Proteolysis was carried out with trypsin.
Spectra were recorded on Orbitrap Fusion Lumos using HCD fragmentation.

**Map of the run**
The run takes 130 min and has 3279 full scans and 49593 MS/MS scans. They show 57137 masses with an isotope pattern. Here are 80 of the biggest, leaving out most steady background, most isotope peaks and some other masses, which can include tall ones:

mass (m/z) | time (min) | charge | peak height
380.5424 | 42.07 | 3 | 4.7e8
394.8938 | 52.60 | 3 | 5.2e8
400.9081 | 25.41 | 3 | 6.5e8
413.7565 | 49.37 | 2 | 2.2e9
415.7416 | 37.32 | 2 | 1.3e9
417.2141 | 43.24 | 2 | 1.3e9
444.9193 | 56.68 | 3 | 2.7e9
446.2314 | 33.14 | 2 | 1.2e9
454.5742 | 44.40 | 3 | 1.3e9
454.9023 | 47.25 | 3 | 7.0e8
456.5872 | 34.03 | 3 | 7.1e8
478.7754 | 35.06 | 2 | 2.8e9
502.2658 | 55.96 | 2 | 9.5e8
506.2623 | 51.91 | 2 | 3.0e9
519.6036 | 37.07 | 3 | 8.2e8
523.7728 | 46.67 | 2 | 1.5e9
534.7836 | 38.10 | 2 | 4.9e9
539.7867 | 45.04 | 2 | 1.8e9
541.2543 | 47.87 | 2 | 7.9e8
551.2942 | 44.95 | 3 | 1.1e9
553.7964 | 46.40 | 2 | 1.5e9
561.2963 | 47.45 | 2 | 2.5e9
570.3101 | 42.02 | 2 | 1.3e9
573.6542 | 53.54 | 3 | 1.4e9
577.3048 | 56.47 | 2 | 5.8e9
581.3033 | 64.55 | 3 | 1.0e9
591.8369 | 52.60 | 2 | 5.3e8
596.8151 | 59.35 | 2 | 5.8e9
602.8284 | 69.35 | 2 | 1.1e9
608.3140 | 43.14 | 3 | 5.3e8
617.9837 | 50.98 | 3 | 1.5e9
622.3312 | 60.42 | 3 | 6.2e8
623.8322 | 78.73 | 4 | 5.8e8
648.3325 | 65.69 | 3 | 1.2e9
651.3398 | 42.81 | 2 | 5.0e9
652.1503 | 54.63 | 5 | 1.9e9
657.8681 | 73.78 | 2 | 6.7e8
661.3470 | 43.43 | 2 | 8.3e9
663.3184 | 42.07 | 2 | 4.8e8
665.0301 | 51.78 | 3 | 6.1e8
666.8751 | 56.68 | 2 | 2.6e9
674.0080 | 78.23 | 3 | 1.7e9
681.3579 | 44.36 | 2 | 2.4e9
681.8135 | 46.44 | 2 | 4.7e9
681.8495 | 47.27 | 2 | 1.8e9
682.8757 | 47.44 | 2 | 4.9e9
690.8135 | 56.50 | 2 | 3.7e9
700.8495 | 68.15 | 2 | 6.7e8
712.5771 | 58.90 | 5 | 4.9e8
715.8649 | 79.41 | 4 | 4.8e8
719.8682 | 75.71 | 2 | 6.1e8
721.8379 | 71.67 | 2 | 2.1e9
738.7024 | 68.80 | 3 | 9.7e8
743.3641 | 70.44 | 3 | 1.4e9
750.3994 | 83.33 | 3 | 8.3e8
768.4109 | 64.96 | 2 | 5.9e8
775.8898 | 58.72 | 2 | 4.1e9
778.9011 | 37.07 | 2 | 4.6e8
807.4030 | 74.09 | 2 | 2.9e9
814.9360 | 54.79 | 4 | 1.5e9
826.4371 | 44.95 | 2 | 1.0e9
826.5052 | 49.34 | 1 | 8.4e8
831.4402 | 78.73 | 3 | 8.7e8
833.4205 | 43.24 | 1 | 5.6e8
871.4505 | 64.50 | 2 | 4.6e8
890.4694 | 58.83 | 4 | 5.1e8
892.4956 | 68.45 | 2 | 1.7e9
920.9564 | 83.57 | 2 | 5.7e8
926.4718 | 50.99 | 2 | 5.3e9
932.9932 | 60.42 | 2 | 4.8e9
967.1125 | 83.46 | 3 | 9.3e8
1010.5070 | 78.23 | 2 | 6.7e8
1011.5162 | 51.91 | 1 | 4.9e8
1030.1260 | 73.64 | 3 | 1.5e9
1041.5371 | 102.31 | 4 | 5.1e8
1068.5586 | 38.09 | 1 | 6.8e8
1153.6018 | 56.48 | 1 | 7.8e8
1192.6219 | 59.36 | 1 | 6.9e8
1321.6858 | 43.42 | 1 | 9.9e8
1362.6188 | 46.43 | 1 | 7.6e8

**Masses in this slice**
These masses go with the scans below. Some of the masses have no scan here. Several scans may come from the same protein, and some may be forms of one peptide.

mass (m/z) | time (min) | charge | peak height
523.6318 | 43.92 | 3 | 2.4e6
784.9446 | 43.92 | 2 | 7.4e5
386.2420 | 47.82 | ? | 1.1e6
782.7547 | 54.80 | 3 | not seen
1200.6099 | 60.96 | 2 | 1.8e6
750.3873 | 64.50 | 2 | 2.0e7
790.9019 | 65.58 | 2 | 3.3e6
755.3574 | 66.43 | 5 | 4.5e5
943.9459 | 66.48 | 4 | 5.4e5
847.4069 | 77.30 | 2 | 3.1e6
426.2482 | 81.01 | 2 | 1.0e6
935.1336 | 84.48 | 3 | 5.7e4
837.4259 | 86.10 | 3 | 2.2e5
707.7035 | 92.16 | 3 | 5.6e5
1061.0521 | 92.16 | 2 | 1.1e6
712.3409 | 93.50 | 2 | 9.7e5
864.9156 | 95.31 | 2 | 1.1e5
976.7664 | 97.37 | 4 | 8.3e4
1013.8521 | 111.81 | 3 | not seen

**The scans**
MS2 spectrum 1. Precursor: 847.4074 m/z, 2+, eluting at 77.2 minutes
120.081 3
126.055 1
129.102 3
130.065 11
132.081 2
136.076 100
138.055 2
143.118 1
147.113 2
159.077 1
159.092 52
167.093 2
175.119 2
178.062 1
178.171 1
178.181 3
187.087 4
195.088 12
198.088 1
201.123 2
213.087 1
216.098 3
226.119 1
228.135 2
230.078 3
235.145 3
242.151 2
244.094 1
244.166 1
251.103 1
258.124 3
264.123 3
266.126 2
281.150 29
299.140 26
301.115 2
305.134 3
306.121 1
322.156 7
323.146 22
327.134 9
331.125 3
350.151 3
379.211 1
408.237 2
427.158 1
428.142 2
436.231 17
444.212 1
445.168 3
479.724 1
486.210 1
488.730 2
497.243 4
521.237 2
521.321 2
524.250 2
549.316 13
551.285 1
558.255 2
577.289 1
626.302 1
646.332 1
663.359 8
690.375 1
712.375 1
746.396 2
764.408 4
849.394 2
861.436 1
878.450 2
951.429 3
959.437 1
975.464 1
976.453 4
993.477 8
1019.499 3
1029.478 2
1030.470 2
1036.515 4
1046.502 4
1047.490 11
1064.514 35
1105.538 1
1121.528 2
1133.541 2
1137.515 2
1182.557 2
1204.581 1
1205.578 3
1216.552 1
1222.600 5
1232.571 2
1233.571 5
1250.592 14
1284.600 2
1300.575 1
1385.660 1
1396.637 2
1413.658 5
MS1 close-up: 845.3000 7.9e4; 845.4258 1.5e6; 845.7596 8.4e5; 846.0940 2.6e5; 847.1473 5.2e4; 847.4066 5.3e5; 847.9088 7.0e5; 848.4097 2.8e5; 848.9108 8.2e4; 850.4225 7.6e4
Peptide: GHQILNTNDAWYYV, 99%
Peak identities: imm. Y 136.076 | imm. W 159.092 | a2 167.093 | b2 195.088 | int. NT-H2O 198.088 | int. NT 216.098 | int. LN 228.135 | int. ND 230.078 | int. QI 242.151 | int. AW 258.124 | int. HQ 266.126 | y2 281.150 | int. YY-CO 299.140 | int. NDA 301.115 | b3-H2O 305.134 | b3-NH3 306.121 | int. WY-CO 322.156 | b3 323.146 | int. YY 327.134 | int. TND 331.125 | int. WY 350.151 | int. HQI 379.211 | a4 408.237 | b4 436.231 | y3 444.212 | int. NTND 445.168 | b9-NH3++ 488.730 | b9++ 497.243 | a5 521.321 | b10-NH3++ 524.250 | b5 549.316 | b6-NH3 646.332 | b6 663.359 | b7-H2O 746.396 | b7 764.408 | b8 878.450 | b9-H2O 975.464 | b9-NH3 976.453 | b9 993.477 | a10 1036.515 | b10-H2O 1046.502 | b10-NH3 1047.490 | b10 1064.514 | a11 1222.600 | b11-NH3 1233.571 | b11 1250.592 | a12 1385.660 | b12-NH3 1396.637 | b12 1413.658

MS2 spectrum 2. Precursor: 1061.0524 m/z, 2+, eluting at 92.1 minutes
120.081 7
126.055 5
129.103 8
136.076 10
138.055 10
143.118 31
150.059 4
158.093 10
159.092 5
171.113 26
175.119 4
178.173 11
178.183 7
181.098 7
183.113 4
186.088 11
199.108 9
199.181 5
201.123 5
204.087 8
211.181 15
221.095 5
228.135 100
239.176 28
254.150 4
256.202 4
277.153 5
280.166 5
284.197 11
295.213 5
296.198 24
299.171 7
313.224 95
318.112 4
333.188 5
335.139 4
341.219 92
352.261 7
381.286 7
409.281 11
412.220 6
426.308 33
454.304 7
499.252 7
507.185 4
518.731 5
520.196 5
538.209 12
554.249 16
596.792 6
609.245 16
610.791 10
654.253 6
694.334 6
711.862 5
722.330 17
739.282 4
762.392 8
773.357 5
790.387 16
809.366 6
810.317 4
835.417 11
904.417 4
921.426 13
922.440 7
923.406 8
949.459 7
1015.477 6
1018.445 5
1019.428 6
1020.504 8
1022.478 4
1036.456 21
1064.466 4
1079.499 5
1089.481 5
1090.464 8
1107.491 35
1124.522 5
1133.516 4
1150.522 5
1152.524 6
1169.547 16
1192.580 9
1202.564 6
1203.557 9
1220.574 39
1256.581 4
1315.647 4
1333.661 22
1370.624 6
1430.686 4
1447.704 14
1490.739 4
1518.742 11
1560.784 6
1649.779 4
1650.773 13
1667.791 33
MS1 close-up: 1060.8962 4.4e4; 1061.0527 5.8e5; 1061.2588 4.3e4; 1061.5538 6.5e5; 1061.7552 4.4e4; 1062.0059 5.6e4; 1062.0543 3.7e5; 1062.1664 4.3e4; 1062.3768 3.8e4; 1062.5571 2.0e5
Peptide: GIGLIPTVNSPGHMDAILNAM, 99%
Peak identities: a2 143.118 | y1 150.059 | b2 171.113 | y2 221.095 | b3 228.135 | int. IGL 284.197 | int. LNA 299.171 | a4 313.224 | y3-NH3 318.112 | y3 335.139 | b4 341.219 | int. PTVN 412.220 | a5 426.308 | b5 454.304 | int. PTVNS 499.252 | int. PGHMD 538.209 | int. PGHMDA 609.245 | y9 1015.477 | y11-NH3 1152.524 | y11 1169.547 | y12 1256.581 | y13 1370.624 | b16 1560.784 | y16-H2O 1649.779 | y16-NH3 1650.773 | y16 1667.791

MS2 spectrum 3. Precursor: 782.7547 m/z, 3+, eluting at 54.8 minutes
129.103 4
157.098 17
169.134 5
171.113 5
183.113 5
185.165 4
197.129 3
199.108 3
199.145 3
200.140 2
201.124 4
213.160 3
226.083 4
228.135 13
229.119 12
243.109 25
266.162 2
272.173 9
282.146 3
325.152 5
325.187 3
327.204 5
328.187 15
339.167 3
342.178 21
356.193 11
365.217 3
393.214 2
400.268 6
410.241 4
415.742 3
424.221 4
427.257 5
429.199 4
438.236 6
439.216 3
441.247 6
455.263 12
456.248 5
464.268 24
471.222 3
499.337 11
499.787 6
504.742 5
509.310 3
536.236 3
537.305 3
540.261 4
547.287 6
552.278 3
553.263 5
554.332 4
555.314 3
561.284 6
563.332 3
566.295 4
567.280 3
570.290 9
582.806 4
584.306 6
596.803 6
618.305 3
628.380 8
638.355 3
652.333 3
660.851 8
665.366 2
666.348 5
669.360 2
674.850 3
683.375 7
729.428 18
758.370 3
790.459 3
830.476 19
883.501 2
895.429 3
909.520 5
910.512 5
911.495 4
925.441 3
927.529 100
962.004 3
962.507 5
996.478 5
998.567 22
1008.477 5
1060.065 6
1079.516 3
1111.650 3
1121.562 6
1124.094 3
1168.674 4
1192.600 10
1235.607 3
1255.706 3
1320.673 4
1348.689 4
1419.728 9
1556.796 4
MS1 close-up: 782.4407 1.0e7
Peptide: VGAPVTHKGDESGLAPTTEVKPR, 99%
Peak identities: a2 129.103 | b2 157.098 | int. PV-CO 169.134 | int. GL 171.113 | int. VT-H2O 183.113 | int. PV 197.129 | int. PT 199.108 | a3 200.140 | int. VT 201.124 | b3 228.135 | int. EV 229.119 | int. HK 266.162 | y2 272.173 | b4 325.187 | y6++ 365.217 | y3 400.268 | y7++ 415.742 | int. PTTE 429.199 | y8-H2O++ 455.263 | y8++ 464.268 | y4 499.337 | y9++ 499.787 | int. PVTHK 563.332 | b13++ 618.305 | y5 628.380 | b14++ 674.850 | y6 729.428 | b8 790.459 | y7 830.476 | y8-H2O 909.520 | y8 927.529 | y18++ 962.004 | b10 962.507 | y9 998.567 | y20++ 1060.065 | y10 1111.650 | y22++ 1124.094 | y11 1168.674 | b13 1235.607 | y12 1255.706 | b14 1348.689 | b15 1419.728 | y15 1556.796

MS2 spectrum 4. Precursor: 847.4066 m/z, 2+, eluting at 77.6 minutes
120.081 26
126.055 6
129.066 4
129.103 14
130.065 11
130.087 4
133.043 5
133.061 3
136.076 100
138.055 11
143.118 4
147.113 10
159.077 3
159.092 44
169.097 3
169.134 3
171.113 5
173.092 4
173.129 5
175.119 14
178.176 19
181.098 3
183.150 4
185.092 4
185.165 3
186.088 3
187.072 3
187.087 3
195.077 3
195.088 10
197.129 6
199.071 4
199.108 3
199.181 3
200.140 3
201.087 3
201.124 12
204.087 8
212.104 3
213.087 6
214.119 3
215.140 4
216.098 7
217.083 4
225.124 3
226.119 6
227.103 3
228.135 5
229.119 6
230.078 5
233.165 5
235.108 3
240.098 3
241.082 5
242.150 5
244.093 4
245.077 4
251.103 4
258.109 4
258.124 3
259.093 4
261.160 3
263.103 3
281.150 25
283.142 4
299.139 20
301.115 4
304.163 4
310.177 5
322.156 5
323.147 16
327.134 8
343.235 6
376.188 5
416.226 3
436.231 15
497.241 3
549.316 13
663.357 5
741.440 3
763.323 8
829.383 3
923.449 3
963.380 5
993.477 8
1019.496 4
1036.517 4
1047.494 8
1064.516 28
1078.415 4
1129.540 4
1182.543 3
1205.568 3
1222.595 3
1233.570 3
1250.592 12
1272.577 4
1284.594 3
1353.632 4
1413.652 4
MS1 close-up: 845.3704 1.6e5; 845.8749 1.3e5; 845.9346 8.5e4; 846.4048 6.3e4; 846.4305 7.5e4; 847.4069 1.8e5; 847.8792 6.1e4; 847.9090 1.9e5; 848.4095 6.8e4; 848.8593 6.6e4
The same precursor as scan 1 and at about the same time. Recurring here: that scan's b5, b6, b9, b9++, b10, b11, b12 and y2.
Peptide: GHQILNTNDAWYYV, 99%
Peak identities: imm. Y 136.076 | imm. W 159.092 | b2 195.088 | y2 281.150 | int. NDA 301.115 | b3 323.147 | b4 436.231 | b9++ 497.241 | b5 549.316 | b6 663.357 | b9 993.477 | a10 1036.517 | b10-NH3 1047.494 | b10 1064.516 | a11 1222.595 | b11-NH3 1233.570 | b11 1250.592 | b12 1413.652

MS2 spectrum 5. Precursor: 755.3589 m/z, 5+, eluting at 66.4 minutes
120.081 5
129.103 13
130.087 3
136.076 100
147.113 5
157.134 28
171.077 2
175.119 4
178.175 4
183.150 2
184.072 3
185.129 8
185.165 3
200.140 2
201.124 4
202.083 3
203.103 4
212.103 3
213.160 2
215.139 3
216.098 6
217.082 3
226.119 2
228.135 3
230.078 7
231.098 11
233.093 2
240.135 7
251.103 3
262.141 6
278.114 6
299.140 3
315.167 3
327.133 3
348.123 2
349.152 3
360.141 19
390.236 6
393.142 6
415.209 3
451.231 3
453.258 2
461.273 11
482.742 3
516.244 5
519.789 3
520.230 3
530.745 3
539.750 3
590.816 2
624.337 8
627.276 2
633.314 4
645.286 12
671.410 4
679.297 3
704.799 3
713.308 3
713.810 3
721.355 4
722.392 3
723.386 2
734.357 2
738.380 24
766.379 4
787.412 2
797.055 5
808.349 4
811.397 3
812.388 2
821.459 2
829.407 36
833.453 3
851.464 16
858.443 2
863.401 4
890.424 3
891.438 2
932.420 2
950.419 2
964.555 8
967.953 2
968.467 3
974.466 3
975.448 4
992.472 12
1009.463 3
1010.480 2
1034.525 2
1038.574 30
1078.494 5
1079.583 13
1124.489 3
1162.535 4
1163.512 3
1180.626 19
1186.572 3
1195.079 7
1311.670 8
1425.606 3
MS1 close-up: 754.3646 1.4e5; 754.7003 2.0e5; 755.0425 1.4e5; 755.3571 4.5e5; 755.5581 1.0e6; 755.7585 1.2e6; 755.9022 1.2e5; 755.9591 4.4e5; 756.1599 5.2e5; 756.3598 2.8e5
Peptide: AIEKGTNDYYNDPNGNHLTESQMTDLINYAKDK, 90%
Peak identities: y1-H2O 129.103 | y1-NH3 130.087 | imm. Y 136.076 | y1 147.113 | a2 157.134 | b2 185.129 | int. AK 200.140 | int. ND-CO 202.083 | int. TE-CO 203.103 | int. PN 212.103 | int. LT 215.139 | int. TN 216.098 | int. ES 217.082 | int. IN 228.135 | int. ND 230.078 | int. TE 231.098 | y2 262.141 | int. YN 278.114 | int. YY-CO 299.140 | int. EKG 315.167 | int. YY 327.133 | int. MTD 348.123 | int. NYA 349.152 | y3 390.236 | int. NDY 393.142 | b8++ 415.209 | y4 461.273 | int. PNGNH 520.230 | y10++ 590.816 | y5 624.337 | int. PNGNHL 633.314 | y6-NH3 721.355 | y6 738.380 | y21+++ 797.055 | b8-H2O 811.397 | b8-NH3 812.388 | b8 829.407 | y7-H2O 833.453 | y7 851.464 | y8 964.555 | b9-H2O 974.466 | b9-NH3 975.448 | b9 992.472 | y9 1079.583 | y10 1180.626 | y21-NH3++ 1186.572 | y21++ 1195.079 | y11 1311.670

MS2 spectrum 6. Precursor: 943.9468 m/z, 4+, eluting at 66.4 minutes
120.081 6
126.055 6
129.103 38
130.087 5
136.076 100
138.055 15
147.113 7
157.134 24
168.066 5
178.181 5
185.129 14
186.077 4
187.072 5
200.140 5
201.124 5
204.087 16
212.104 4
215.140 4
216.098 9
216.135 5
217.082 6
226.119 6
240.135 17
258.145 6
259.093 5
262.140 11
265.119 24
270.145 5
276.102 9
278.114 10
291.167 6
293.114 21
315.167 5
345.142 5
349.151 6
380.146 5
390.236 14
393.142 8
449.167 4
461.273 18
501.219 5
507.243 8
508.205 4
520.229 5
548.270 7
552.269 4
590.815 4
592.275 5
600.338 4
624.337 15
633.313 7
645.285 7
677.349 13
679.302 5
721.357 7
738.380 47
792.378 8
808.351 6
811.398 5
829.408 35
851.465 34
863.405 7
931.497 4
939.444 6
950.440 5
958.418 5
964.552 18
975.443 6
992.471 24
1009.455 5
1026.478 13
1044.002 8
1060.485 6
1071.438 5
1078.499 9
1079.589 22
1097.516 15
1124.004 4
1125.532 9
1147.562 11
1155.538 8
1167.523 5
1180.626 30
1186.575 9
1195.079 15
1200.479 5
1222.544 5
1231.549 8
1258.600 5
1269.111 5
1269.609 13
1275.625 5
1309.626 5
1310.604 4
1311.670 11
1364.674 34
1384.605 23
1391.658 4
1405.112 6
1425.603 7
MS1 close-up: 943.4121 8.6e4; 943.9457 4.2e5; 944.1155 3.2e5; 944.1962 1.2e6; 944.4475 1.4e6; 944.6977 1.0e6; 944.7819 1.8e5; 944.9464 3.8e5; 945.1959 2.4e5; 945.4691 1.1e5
The same neutral mass as scan 5, at another charge and at about the same time. Recurring here: that scan's y5, y6, y7, y8, y10, y10++, y11 and y21++.
Peptide: AIEKGTNDYYNDPNGNHLTESQMTDLINYAKDK, 99%
Peak identities: y1-H2O 129.103 | y1-NH3 130.087 | imm. Y 136.076 | y1 147.113 | a2 157.134 | b2 185.129 | int. AK 200.140 | int. PN 212.104 | int. LT 215.140 | int. TN 216.098 | int. ES 217.082 | int. EK-H2O 240.135 | int. EK 258.145 | y2 262.140 | int. YN 278.114 | int. EKG 315.167 | int. ESQ 345.142 | int. NYA 349.151 | y3 390.236 | int. NDY 393.142 | y4 461.273 | int. PNGNH 520.229 | y10++ 590.815 | b6 600.338 | y5 624.337 | int. PNGNHL 633.313 | y6-NH3 721.357 | y6 738.380 | b8-H2O 811.398 | b8 829.408 | y7 851.465 | parent-H2O++++ 939.444 | y8 964.552 | b9-NH3 975.443 | b9 992.471 | b20++ 1124.004 | b10 1155.538 | b21++ 1167.523 | y10 1180.626 | y21-NH3++ 1186.575 | y21++ 1195.079 | b22-H2O++ 1222.544 | b22++ 1231.549 | y23++ 1309.626 | y11 1311.670 | b12 1384.605 | b25++ 1405.112

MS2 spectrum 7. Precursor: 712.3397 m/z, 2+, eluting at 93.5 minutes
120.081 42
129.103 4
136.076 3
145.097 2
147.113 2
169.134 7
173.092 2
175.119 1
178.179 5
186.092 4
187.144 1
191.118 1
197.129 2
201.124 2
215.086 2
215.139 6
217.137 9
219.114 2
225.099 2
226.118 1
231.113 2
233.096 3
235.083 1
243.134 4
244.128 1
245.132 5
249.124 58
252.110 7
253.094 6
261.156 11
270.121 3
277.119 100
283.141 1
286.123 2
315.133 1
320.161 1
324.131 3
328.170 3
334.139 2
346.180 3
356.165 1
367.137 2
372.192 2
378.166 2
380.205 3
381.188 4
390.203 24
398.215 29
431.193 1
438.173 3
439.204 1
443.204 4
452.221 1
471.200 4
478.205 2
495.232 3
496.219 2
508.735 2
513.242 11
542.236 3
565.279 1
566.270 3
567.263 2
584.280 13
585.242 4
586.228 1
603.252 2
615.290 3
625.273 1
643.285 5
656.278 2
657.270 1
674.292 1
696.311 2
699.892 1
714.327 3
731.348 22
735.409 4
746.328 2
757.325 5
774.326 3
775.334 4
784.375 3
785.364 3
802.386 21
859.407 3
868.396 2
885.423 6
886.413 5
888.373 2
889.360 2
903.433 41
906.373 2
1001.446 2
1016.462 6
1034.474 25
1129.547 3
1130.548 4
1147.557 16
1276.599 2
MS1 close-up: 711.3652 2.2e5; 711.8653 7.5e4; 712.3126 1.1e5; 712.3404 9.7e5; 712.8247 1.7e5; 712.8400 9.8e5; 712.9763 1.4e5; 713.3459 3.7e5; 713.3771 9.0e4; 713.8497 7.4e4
Peptide: FELMTAFADHNK, 99%
Peak identities: imm. F 120.081 | y1-H2O 129.103 | int. TA-CO 145.097 | y1 147.113 | int. TA 173.092 | int. AF-CO 191.118 | int. MT-H2O 215.086 | int. EL-CO 215.139 | int. LM-CO 217.137 | int. AF 219.114 | int. DH-CO 225.099 | int. MT 233.096 | int. EL 243.134 | y2-NH3 244.128 | int. LM 245.132 | a2 249.124 | int. HN 252.110 | int. DH 253.094 | y2 261.156 | b2 277.119 | int. TAF 320.161 | int. ADH 324.131 | int. LMT-H2O 328.170 | int. FAD 334.139 | int. LMT 346.180 | int. DHN 367.137 | b3-H2O 372.192 | y3-H2O 380.205 | y3-NH3 381.188 | b3 390.203 | y3 398.215 | int. ADHN 438.173 | y8++ 452.221 | int. FADH 471.200 | y4-H2O 495.232 | y4-NH3 496.219 | y9-H2O++ 508.735 | y4 513.242 | y10-H2O++ 565.279 | y5-H2O 566.270 | y5 584.280 | y6-NH3 714.327 | y6 731.348 | y7-H2O 784.375 | y7-NH3 785.364 | y7 802.386 | y8-H2O 885.423 | y8-NH3 886.413 | y8 903.433 | y9-H2O 1016.462 | y9 1034.474 | y10-H2O 1129.547 | y10-H2O isotope 1130.548 | y10 1147.557 | y11 1276.599

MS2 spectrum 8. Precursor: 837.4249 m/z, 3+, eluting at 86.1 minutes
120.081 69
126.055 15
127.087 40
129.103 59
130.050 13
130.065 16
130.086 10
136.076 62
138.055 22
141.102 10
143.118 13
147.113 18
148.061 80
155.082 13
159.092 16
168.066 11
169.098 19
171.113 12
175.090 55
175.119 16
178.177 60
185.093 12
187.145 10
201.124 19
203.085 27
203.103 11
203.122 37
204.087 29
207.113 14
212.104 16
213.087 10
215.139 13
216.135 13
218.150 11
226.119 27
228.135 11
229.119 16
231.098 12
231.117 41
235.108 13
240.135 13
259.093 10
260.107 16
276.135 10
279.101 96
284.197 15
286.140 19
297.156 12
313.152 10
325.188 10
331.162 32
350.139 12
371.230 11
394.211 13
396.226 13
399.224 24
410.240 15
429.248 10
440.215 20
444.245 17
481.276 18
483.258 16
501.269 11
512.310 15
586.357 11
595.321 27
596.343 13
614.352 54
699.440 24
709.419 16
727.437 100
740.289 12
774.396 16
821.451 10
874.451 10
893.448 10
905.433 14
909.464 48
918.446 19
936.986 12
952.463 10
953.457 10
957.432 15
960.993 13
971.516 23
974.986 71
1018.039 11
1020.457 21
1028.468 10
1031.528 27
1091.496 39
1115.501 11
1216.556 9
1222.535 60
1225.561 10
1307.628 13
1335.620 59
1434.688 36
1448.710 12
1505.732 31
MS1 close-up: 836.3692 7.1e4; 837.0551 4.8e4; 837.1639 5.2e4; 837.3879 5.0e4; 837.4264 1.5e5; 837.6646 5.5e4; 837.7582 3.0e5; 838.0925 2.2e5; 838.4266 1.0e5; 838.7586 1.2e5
Peptide: SKDIGLIPAINSPGHMDAMLVAME, 99%
Peak identities: y1-H2O 130.050 | y1 148.061 | b2 216.135 | y2 279.101 | int. IGL 284.197 | int. DIG 286.140 | b3-H2O 313.152 | b3 331.162 | y3 350.139 | int. PAIN 396.226 | int. DIGL 399.224 | b4 444.245 | b5-H2O 483.258 | b5 501.269 | a6 586.357 | b6-H2O 596.343 | b6 614.352 | a7 699.440 | b7-H2O 709.419 | b7 727.437 | b18++ 909.464 | b19++ 974.986 | b20++ 1031.528

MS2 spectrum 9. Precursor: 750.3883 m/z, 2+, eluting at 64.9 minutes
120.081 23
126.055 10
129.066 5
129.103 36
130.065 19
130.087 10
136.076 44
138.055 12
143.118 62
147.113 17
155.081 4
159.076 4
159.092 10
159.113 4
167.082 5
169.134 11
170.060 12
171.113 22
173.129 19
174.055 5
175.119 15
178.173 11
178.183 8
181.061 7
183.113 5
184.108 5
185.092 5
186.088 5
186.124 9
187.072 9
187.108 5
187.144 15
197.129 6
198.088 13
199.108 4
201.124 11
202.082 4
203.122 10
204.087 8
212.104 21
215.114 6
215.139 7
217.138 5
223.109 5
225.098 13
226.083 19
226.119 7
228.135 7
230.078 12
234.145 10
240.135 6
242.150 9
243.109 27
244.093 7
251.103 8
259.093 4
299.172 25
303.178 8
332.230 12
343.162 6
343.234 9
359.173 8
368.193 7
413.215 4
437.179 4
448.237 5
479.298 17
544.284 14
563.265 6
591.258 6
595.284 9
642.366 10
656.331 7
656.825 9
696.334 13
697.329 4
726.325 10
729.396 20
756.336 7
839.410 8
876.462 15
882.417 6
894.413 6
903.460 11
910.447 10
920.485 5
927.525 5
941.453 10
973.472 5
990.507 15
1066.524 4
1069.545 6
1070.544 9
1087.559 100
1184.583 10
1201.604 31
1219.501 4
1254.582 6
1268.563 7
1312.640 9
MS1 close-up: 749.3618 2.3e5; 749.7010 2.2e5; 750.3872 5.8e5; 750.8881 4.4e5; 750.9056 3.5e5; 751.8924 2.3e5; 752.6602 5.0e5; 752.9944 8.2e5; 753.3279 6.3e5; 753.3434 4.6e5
Peptide: GIQNPNFSYFGKK, 99%
Peak identities: imm. F 120.081 | y1-H2O 129.103 | y1-NH3 130.087 | imm. Y 136.076 | a2 143.118 | y1 147.113 | b2 171.113 | int. NP-CO 184.108 | int. GK 186.124 | int. NP 212.104 | int. QN-CO 215.114 | int. SY-CO 223.109 | int. IQ 242.150 | int. QN 243.109 | int. SY 251.103 | b3 299.172 | y3 332.230 | int. PNF 359.173 | b4 413.215 | y4 479.298 | y9++ 544.284 | y5 642.366 | y11-H2O++ 656.331 | y11-NH3++ 656.825 | y6 729.396 | int. PNFSYF 756.336 | y7 876.462 | y8-NH3 973.472 | y8 990.507 | y9-H2O 1069.545 | y9 1087.559 | y10-NH3 1184.583 | y10 1201.604 | y11-NH3 1312.640

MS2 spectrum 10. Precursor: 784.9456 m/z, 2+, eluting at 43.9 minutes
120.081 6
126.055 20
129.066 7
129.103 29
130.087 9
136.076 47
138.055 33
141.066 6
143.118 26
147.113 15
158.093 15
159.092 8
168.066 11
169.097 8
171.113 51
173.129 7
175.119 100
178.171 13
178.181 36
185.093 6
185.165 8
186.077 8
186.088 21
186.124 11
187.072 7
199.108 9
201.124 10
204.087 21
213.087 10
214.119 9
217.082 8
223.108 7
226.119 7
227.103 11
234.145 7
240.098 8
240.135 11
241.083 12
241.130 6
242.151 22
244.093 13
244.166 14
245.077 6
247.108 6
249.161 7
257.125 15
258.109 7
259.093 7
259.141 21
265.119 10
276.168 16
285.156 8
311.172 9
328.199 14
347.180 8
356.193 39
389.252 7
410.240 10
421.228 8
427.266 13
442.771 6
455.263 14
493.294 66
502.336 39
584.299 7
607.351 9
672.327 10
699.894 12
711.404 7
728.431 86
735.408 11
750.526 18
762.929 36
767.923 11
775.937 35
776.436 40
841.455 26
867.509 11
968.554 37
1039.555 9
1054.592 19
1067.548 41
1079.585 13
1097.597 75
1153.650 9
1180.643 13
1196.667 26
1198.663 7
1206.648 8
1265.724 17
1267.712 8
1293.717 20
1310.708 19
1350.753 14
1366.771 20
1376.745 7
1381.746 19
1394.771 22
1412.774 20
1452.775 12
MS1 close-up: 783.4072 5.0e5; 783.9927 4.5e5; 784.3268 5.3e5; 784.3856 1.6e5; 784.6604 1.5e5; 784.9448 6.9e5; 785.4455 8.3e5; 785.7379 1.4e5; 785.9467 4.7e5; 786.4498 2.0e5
Peptide: VAANVETRPELITR, 99%
Peak identities: a2 143.118 | y1-NH3 158.093 | b2 171.113 | y1 175.119 | int. AN 186.088 | int. NV-CO 186.124 | int. PE-CO 199.108 | int. NV 214.119 | int. PE 227.103 | b3 242.151 | int. AAN 257.125 | y2-NH3 259.141 | y2 276.168 | int. ANV 285.156 | a4 328.199 | b4 356.193 | y3 389.252 | b8++ 421.228 | a5 427.266 | y7++ 442.771 | b5 455.263 | y8++ 493.294 | y4 502.336 | y10++ 607.351 | y12++ 699.894 | y6-NH3 711.404 | y6 728.431 | y13++ 735.408 | parent-H2O++ 775.937 | parent-NH3++ 776.436 | b8 841.455 | y7-NH3 867.509 | y8-NH3 968.554 | a10 1039.555 | b10 1067.548 | y9-NH3 1097.597 | b11 1180.643 | y10-NH3 1196.667 | a12 1265.724 | b12 1293.717 | y11-NH3 1310.708 | a13 1366.771 | b13-H2O 1376.745 | y12-NH3 1381.746 | b13 1394.771 | y13-NH3 1452.775

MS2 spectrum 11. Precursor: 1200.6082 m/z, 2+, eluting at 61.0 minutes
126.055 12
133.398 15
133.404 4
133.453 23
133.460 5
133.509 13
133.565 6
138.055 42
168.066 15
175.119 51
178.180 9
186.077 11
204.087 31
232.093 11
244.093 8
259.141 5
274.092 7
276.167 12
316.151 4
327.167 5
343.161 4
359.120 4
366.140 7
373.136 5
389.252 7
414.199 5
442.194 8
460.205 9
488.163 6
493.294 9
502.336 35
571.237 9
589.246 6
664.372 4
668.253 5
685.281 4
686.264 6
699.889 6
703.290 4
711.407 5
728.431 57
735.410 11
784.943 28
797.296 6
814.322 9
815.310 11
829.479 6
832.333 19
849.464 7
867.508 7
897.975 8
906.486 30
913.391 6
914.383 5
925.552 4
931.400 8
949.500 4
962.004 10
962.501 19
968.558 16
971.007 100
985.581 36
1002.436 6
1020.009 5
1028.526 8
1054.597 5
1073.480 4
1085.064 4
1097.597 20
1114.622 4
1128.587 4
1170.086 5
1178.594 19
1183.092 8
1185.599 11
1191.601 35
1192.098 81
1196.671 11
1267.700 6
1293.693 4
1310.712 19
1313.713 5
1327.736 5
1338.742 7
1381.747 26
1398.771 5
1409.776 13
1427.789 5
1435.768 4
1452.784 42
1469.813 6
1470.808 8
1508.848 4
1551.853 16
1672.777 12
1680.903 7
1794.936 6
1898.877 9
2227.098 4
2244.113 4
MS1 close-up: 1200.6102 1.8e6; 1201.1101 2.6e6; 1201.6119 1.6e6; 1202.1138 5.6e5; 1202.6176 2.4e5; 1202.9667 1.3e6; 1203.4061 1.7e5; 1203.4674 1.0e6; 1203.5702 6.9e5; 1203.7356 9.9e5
Against scan 10, this peptide measures about 831.33 Da heavier. Shared peaks include that scan's y1, y2, y3, y4, y6, y12++ and y13++. Moved by the same mass: scan 10's b2 to 1002.436 (b10 here), b3 to 1073.480 (b11 here), b8 to 1672.777 (b16 here), b10 to 1898.877 (b18 here).
Peptide: SGSLDENEVAANVETRPELITR, 99%
Peak identities: y1 175.119 | b3 232.093 | int. EN 244.093 | y2-NH3 259.141 | y2 276.167 | int. SLD 316.151 | b4-H2O 327.167 | int. NEV 343.161 | int. DEN 359.120 | int. ENE 373.136 | y3 389.252 | int. NEVA 414.199 | b5-H2O 442.194 | b5 460.205 | int. DENE 488.163 | y4 502.336 | b6-H2O 571.237 | b6 589.246 | y11++ 664.372 | b7-H2O 685.281 | b7-NH3 686.264 | y12++ 699.889 | b7 703.290 | y6-NH3 711.407 | y6 728.431 | y13++ 735.410 | y14++ 784.943 | b8-H2O 814.322 | b8-NH3 815.310 | b8 832.333 | y15++ 849.464 | y7-NH3 867.508 | y16-NH3++ 897.975 | y16++ 906.486 | b9-H2O 913.391 | b9-NH3 914.383 | b9 931.400 | y17-H2O++ 962.004 | y17-NH3++ 962.501 | y8-NH3 968.558 | y17++ 971.007 | y8 985.581 | b10 1002.436 | y18-NH3++ 1020.009 | y18++ 1028.526 | b11 1073.480 | y19++ 1085.064 | y9-NH3 1097.597 | y9 1114.622 | y20++ 1128.587 | parent-H2O++ 1191.601 | parent-NH3++ 1192.098 | y10-NH3 1196.671 | y11-NH3 1310.712 | y11 1327.736 | y12-NH3 1381.747 | y12 1398.771 | y13-NH3 1452.784 | y13 1469.813 | y13 isotope 1470.808 | y14-NH3 1551.853 | b16 1672.777 | y15-NH3 1680.903 | y16-NH3 1794.936 | b18 1898.877

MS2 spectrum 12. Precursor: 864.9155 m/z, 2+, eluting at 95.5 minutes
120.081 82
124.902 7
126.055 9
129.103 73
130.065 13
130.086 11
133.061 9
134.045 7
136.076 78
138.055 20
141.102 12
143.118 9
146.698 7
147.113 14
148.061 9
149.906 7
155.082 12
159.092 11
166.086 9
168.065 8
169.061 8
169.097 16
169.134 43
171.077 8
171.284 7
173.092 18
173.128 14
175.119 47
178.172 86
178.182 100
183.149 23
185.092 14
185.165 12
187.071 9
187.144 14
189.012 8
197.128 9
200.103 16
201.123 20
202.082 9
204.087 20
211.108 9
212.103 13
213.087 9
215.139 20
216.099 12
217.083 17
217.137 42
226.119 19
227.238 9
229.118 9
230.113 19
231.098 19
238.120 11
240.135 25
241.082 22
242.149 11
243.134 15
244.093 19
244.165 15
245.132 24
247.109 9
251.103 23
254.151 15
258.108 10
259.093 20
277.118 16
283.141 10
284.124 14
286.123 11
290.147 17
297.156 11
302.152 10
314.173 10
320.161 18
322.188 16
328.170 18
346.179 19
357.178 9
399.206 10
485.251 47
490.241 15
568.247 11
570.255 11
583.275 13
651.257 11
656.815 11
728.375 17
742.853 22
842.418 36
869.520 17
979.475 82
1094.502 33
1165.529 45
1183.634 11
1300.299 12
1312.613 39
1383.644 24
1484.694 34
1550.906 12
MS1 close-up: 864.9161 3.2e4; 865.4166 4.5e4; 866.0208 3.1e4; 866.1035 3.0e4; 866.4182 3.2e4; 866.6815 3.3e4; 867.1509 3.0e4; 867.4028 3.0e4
Peptide: LMTAFADHNKDYFR, 99%
Peak identities: imm. F 120.081 | imm. Y 136.076 | y1 175.119 | a2 217.137 | b2 245.132 | int. TAF-H2O 302.152 | int. TAF 320.161 | y2 322.188 | b3-H2O 328.170 | b3 346.179 | b4-H2O 399.206 | y3 485.251 | y7++ 490.241 | y9++ 583.275 | y10++ 656.815 | y5 728.375 | y12++ 742.853 | y6 842.418 | y7 979.475 | y8 1094.502 | y10 1312.613 | y11 1383.644 | y12 1484.694

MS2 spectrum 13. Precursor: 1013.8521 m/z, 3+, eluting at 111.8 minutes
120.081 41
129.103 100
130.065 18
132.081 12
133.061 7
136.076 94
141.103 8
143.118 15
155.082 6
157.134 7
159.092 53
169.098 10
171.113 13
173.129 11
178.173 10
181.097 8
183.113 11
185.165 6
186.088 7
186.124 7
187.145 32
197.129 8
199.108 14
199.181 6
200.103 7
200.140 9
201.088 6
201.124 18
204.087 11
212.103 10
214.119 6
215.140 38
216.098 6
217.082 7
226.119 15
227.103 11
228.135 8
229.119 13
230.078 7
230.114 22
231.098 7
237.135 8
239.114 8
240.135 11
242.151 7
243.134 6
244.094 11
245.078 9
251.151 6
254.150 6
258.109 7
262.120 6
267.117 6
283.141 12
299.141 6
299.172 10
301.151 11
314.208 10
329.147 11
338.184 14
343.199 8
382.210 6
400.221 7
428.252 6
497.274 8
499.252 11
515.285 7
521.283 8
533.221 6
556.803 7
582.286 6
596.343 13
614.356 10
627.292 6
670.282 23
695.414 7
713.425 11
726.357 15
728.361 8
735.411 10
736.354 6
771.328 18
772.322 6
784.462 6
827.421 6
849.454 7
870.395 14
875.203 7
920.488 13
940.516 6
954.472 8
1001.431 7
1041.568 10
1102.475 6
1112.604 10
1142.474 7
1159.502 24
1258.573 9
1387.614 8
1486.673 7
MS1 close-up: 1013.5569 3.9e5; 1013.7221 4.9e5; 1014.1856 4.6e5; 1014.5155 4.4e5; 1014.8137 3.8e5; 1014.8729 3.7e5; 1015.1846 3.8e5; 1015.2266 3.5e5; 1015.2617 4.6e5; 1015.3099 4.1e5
Peptide: TLVNSVVAQEAVTQIVEVGTMVTHVGDEN, 99%
Peak identities: y1 133.061 | a2 187.145 | b2-H2O 197.129 | b2 215.140 | y2-H2O 244.094 | y2-NH3 245.078 | int. VNS-H2O 283.141 | int. VAQ 299.172 | int. VNS 301.151 | b3 314.208 | int. AQE 329.147 | int. VTH 338.184 | int. TQI 343.199 | int. VNSV 400.221 | b4 428.252 | b5-H2O 497.274 | b5 515.285 | y5 533.221 | b6-H2O 596.343 | b6 614.356 | y6 670.282 | b7-H2O 695.414 | b7 713.425 | y7 771.328 | b8 784.462 | y8 870.395 | y9 1001.431 | b10 1041.568 | y10 1102.475 | b11 1112.604 | y11-NH3 1142.474 | y11 1159.502 | y12 1258.573 | y13 1387.614 | y14 1486.673

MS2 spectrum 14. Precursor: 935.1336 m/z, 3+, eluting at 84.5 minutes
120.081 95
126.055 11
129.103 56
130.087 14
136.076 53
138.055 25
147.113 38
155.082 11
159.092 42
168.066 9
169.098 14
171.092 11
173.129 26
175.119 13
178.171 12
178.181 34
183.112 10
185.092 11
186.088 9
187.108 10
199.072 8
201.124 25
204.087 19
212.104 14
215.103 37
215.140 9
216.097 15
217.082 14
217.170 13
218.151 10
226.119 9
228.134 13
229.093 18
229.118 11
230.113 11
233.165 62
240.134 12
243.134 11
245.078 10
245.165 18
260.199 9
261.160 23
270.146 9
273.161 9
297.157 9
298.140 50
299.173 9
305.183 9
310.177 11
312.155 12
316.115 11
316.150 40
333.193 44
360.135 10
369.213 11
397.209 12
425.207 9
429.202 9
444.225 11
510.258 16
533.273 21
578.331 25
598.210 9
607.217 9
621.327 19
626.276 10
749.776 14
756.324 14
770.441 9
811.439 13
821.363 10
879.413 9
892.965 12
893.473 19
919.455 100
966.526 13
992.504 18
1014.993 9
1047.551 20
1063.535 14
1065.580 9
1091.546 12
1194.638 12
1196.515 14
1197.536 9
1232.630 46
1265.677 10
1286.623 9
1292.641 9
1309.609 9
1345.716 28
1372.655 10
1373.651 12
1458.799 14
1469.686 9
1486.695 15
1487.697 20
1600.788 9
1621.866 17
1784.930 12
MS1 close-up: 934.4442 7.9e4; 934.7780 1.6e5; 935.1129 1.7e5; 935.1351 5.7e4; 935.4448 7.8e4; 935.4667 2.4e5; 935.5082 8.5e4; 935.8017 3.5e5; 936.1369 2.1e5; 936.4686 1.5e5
Peptide: KAYYDDPNGTALTQAEVTELIEYAK, 90%
Peak identities: y1-H2O 129.103 | y1-NH3 130.087 | imm. Y 136.076 | y1 147.113 | b2-NH3 183.112 | y2-NH3 201.124 | y2 218.151 | y4 510.258 | b6 756.324 | y8 966.526 | y9 1065.580 | y10 1194.638 | b11 1196.515 | y11 1265.677 | b12 1309.609

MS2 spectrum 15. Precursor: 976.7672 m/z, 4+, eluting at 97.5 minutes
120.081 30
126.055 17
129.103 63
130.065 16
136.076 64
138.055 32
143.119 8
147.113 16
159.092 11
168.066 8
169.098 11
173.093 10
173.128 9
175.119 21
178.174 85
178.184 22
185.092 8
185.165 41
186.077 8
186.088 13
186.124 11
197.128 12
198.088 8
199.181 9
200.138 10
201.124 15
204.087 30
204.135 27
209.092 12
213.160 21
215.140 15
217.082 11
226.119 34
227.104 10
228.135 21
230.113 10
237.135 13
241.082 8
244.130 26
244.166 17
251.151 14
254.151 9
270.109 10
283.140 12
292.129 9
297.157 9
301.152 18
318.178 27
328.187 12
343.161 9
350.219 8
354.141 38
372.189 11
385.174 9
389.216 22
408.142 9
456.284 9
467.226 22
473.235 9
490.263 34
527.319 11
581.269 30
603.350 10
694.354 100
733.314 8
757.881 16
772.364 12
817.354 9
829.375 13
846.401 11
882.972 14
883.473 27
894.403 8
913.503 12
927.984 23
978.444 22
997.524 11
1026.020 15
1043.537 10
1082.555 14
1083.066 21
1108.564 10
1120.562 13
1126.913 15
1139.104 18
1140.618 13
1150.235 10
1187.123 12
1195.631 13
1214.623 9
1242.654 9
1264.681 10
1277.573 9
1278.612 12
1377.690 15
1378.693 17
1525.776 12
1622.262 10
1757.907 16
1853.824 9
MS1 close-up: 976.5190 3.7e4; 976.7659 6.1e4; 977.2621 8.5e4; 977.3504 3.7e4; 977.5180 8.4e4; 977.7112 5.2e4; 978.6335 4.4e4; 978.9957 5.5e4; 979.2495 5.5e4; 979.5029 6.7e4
Peptide: IVDKASELGYSDVHLLLGNDGLRFLLDDMTITANGK, 99%
Peak identities: imm. F 120.081 | y1-H2O 129.103 | imm. Y 136.076 | y1 147.113 | a2 185.165 | y2-H2O 186.124 | y2 204.135 | b2 213.160 | y3-NH3 301.152 | y3 318.178 | b3 328.187 | int. VHL 350.219 | y4-NH3 372.189 | y4 389.216 | b4 456.284 | y9-NH3++ 467.226 | y5-NH3 473.235 | y5 490.263 | b5 527.319 | y6 603.350 | b14++ 757.881 | y16++ 882.972 | y16++ isotope 883.473 | b9 913.503 | y19++ 1026.020 | y20++ 1082.555 | y20++ isotope 1083.066 | y21++ 1139.104 | y22-NH3++ 1187.123 | y22++ 1195.631 | b12 1278.612 | b13 1377.690 | b13 isotope 1378.693

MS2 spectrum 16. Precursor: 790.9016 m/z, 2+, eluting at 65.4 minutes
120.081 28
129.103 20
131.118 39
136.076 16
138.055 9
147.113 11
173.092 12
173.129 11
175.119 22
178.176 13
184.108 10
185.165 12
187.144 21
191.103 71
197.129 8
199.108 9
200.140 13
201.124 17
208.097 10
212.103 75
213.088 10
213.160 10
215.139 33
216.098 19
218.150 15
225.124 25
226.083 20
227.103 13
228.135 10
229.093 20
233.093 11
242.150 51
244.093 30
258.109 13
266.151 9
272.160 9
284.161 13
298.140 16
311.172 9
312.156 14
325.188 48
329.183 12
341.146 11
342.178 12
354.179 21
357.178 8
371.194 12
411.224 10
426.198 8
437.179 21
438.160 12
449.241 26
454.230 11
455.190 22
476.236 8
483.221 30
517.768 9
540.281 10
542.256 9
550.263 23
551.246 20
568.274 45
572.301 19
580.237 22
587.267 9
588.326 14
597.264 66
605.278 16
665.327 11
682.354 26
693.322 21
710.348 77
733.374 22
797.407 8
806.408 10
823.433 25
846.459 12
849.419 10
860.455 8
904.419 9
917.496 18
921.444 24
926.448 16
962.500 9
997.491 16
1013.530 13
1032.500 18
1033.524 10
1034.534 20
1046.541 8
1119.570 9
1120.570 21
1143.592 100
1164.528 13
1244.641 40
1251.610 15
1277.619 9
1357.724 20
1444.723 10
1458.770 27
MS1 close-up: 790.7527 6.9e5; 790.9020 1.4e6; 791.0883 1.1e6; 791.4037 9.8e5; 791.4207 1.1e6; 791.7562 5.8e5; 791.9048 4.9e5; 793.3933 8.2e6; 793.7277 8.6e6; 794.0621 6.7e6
Peptide: ENPNLPAGQENIITA, 99%
Peak identities: y2-H2O 173.092 | y2 191.103 | a2 216.098 | b2-H2O 226.083 | b2 244.093 | b3 341.146 | b4-H2O 437.179 | b4-NH3 438.160 | b4 455.190 | a5 540.281 | b5-H2O 550.263 | b5-NH3 551.246 | b5 568.274 | b6 665.327 | b9-NH3 904.419 | b9 921.444 | y10 1013.530 | b11 1164.528 | b12 1277.619

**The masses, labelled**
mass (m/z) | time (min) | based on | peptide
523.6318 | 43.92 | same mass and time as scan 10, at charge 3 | VAANVETRPELITR
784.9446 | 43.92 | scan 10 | VAANVETRPELITR
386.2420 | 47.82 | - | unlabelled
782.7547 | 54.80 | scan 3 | VGAPVTHKGDESGLAPTTEVKPR
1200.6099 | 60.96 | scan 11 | SGSLDENEVAANVETRPELITR
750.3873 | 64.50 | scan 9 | GIQNPNFSYFGKK
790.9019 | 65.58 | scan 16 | ENPNLPAGQENIITA
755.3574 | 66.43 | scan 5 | AIEKGTNDYYNDPNGNHLTESQMTDLINYAKDK
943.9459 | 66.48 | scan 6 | AIEKGTNDYYNDPNGNHLTESQMTDLINYAKDK
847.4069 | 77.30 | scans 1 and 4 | GHQILNTNDAWYYV
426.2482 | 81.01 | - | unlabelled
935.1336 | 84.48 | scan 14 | KAYYDDPNGTALTQAEVTELIEYAK
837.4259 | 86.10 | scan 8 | SKDIGLIPAINSPGHMDAMLVAME
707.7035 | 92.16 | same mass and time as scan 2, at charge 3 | GIGLIPTVNSPGHMDAILNAM
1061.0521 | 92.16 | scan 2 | GIGLIPTVNSPGHMDAILNAM
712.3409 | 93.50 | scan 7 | FELMTAFADHNK
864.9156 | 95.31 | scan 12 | LMTAFADHNKDYFR
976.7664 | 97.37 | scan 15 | IVDKASELGYSDVHLLLGNDGLRFLLDDMTITANGK
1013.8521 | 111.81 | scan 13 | TLVNSVVAQEAVTQIVEVGTMVTHVGDEN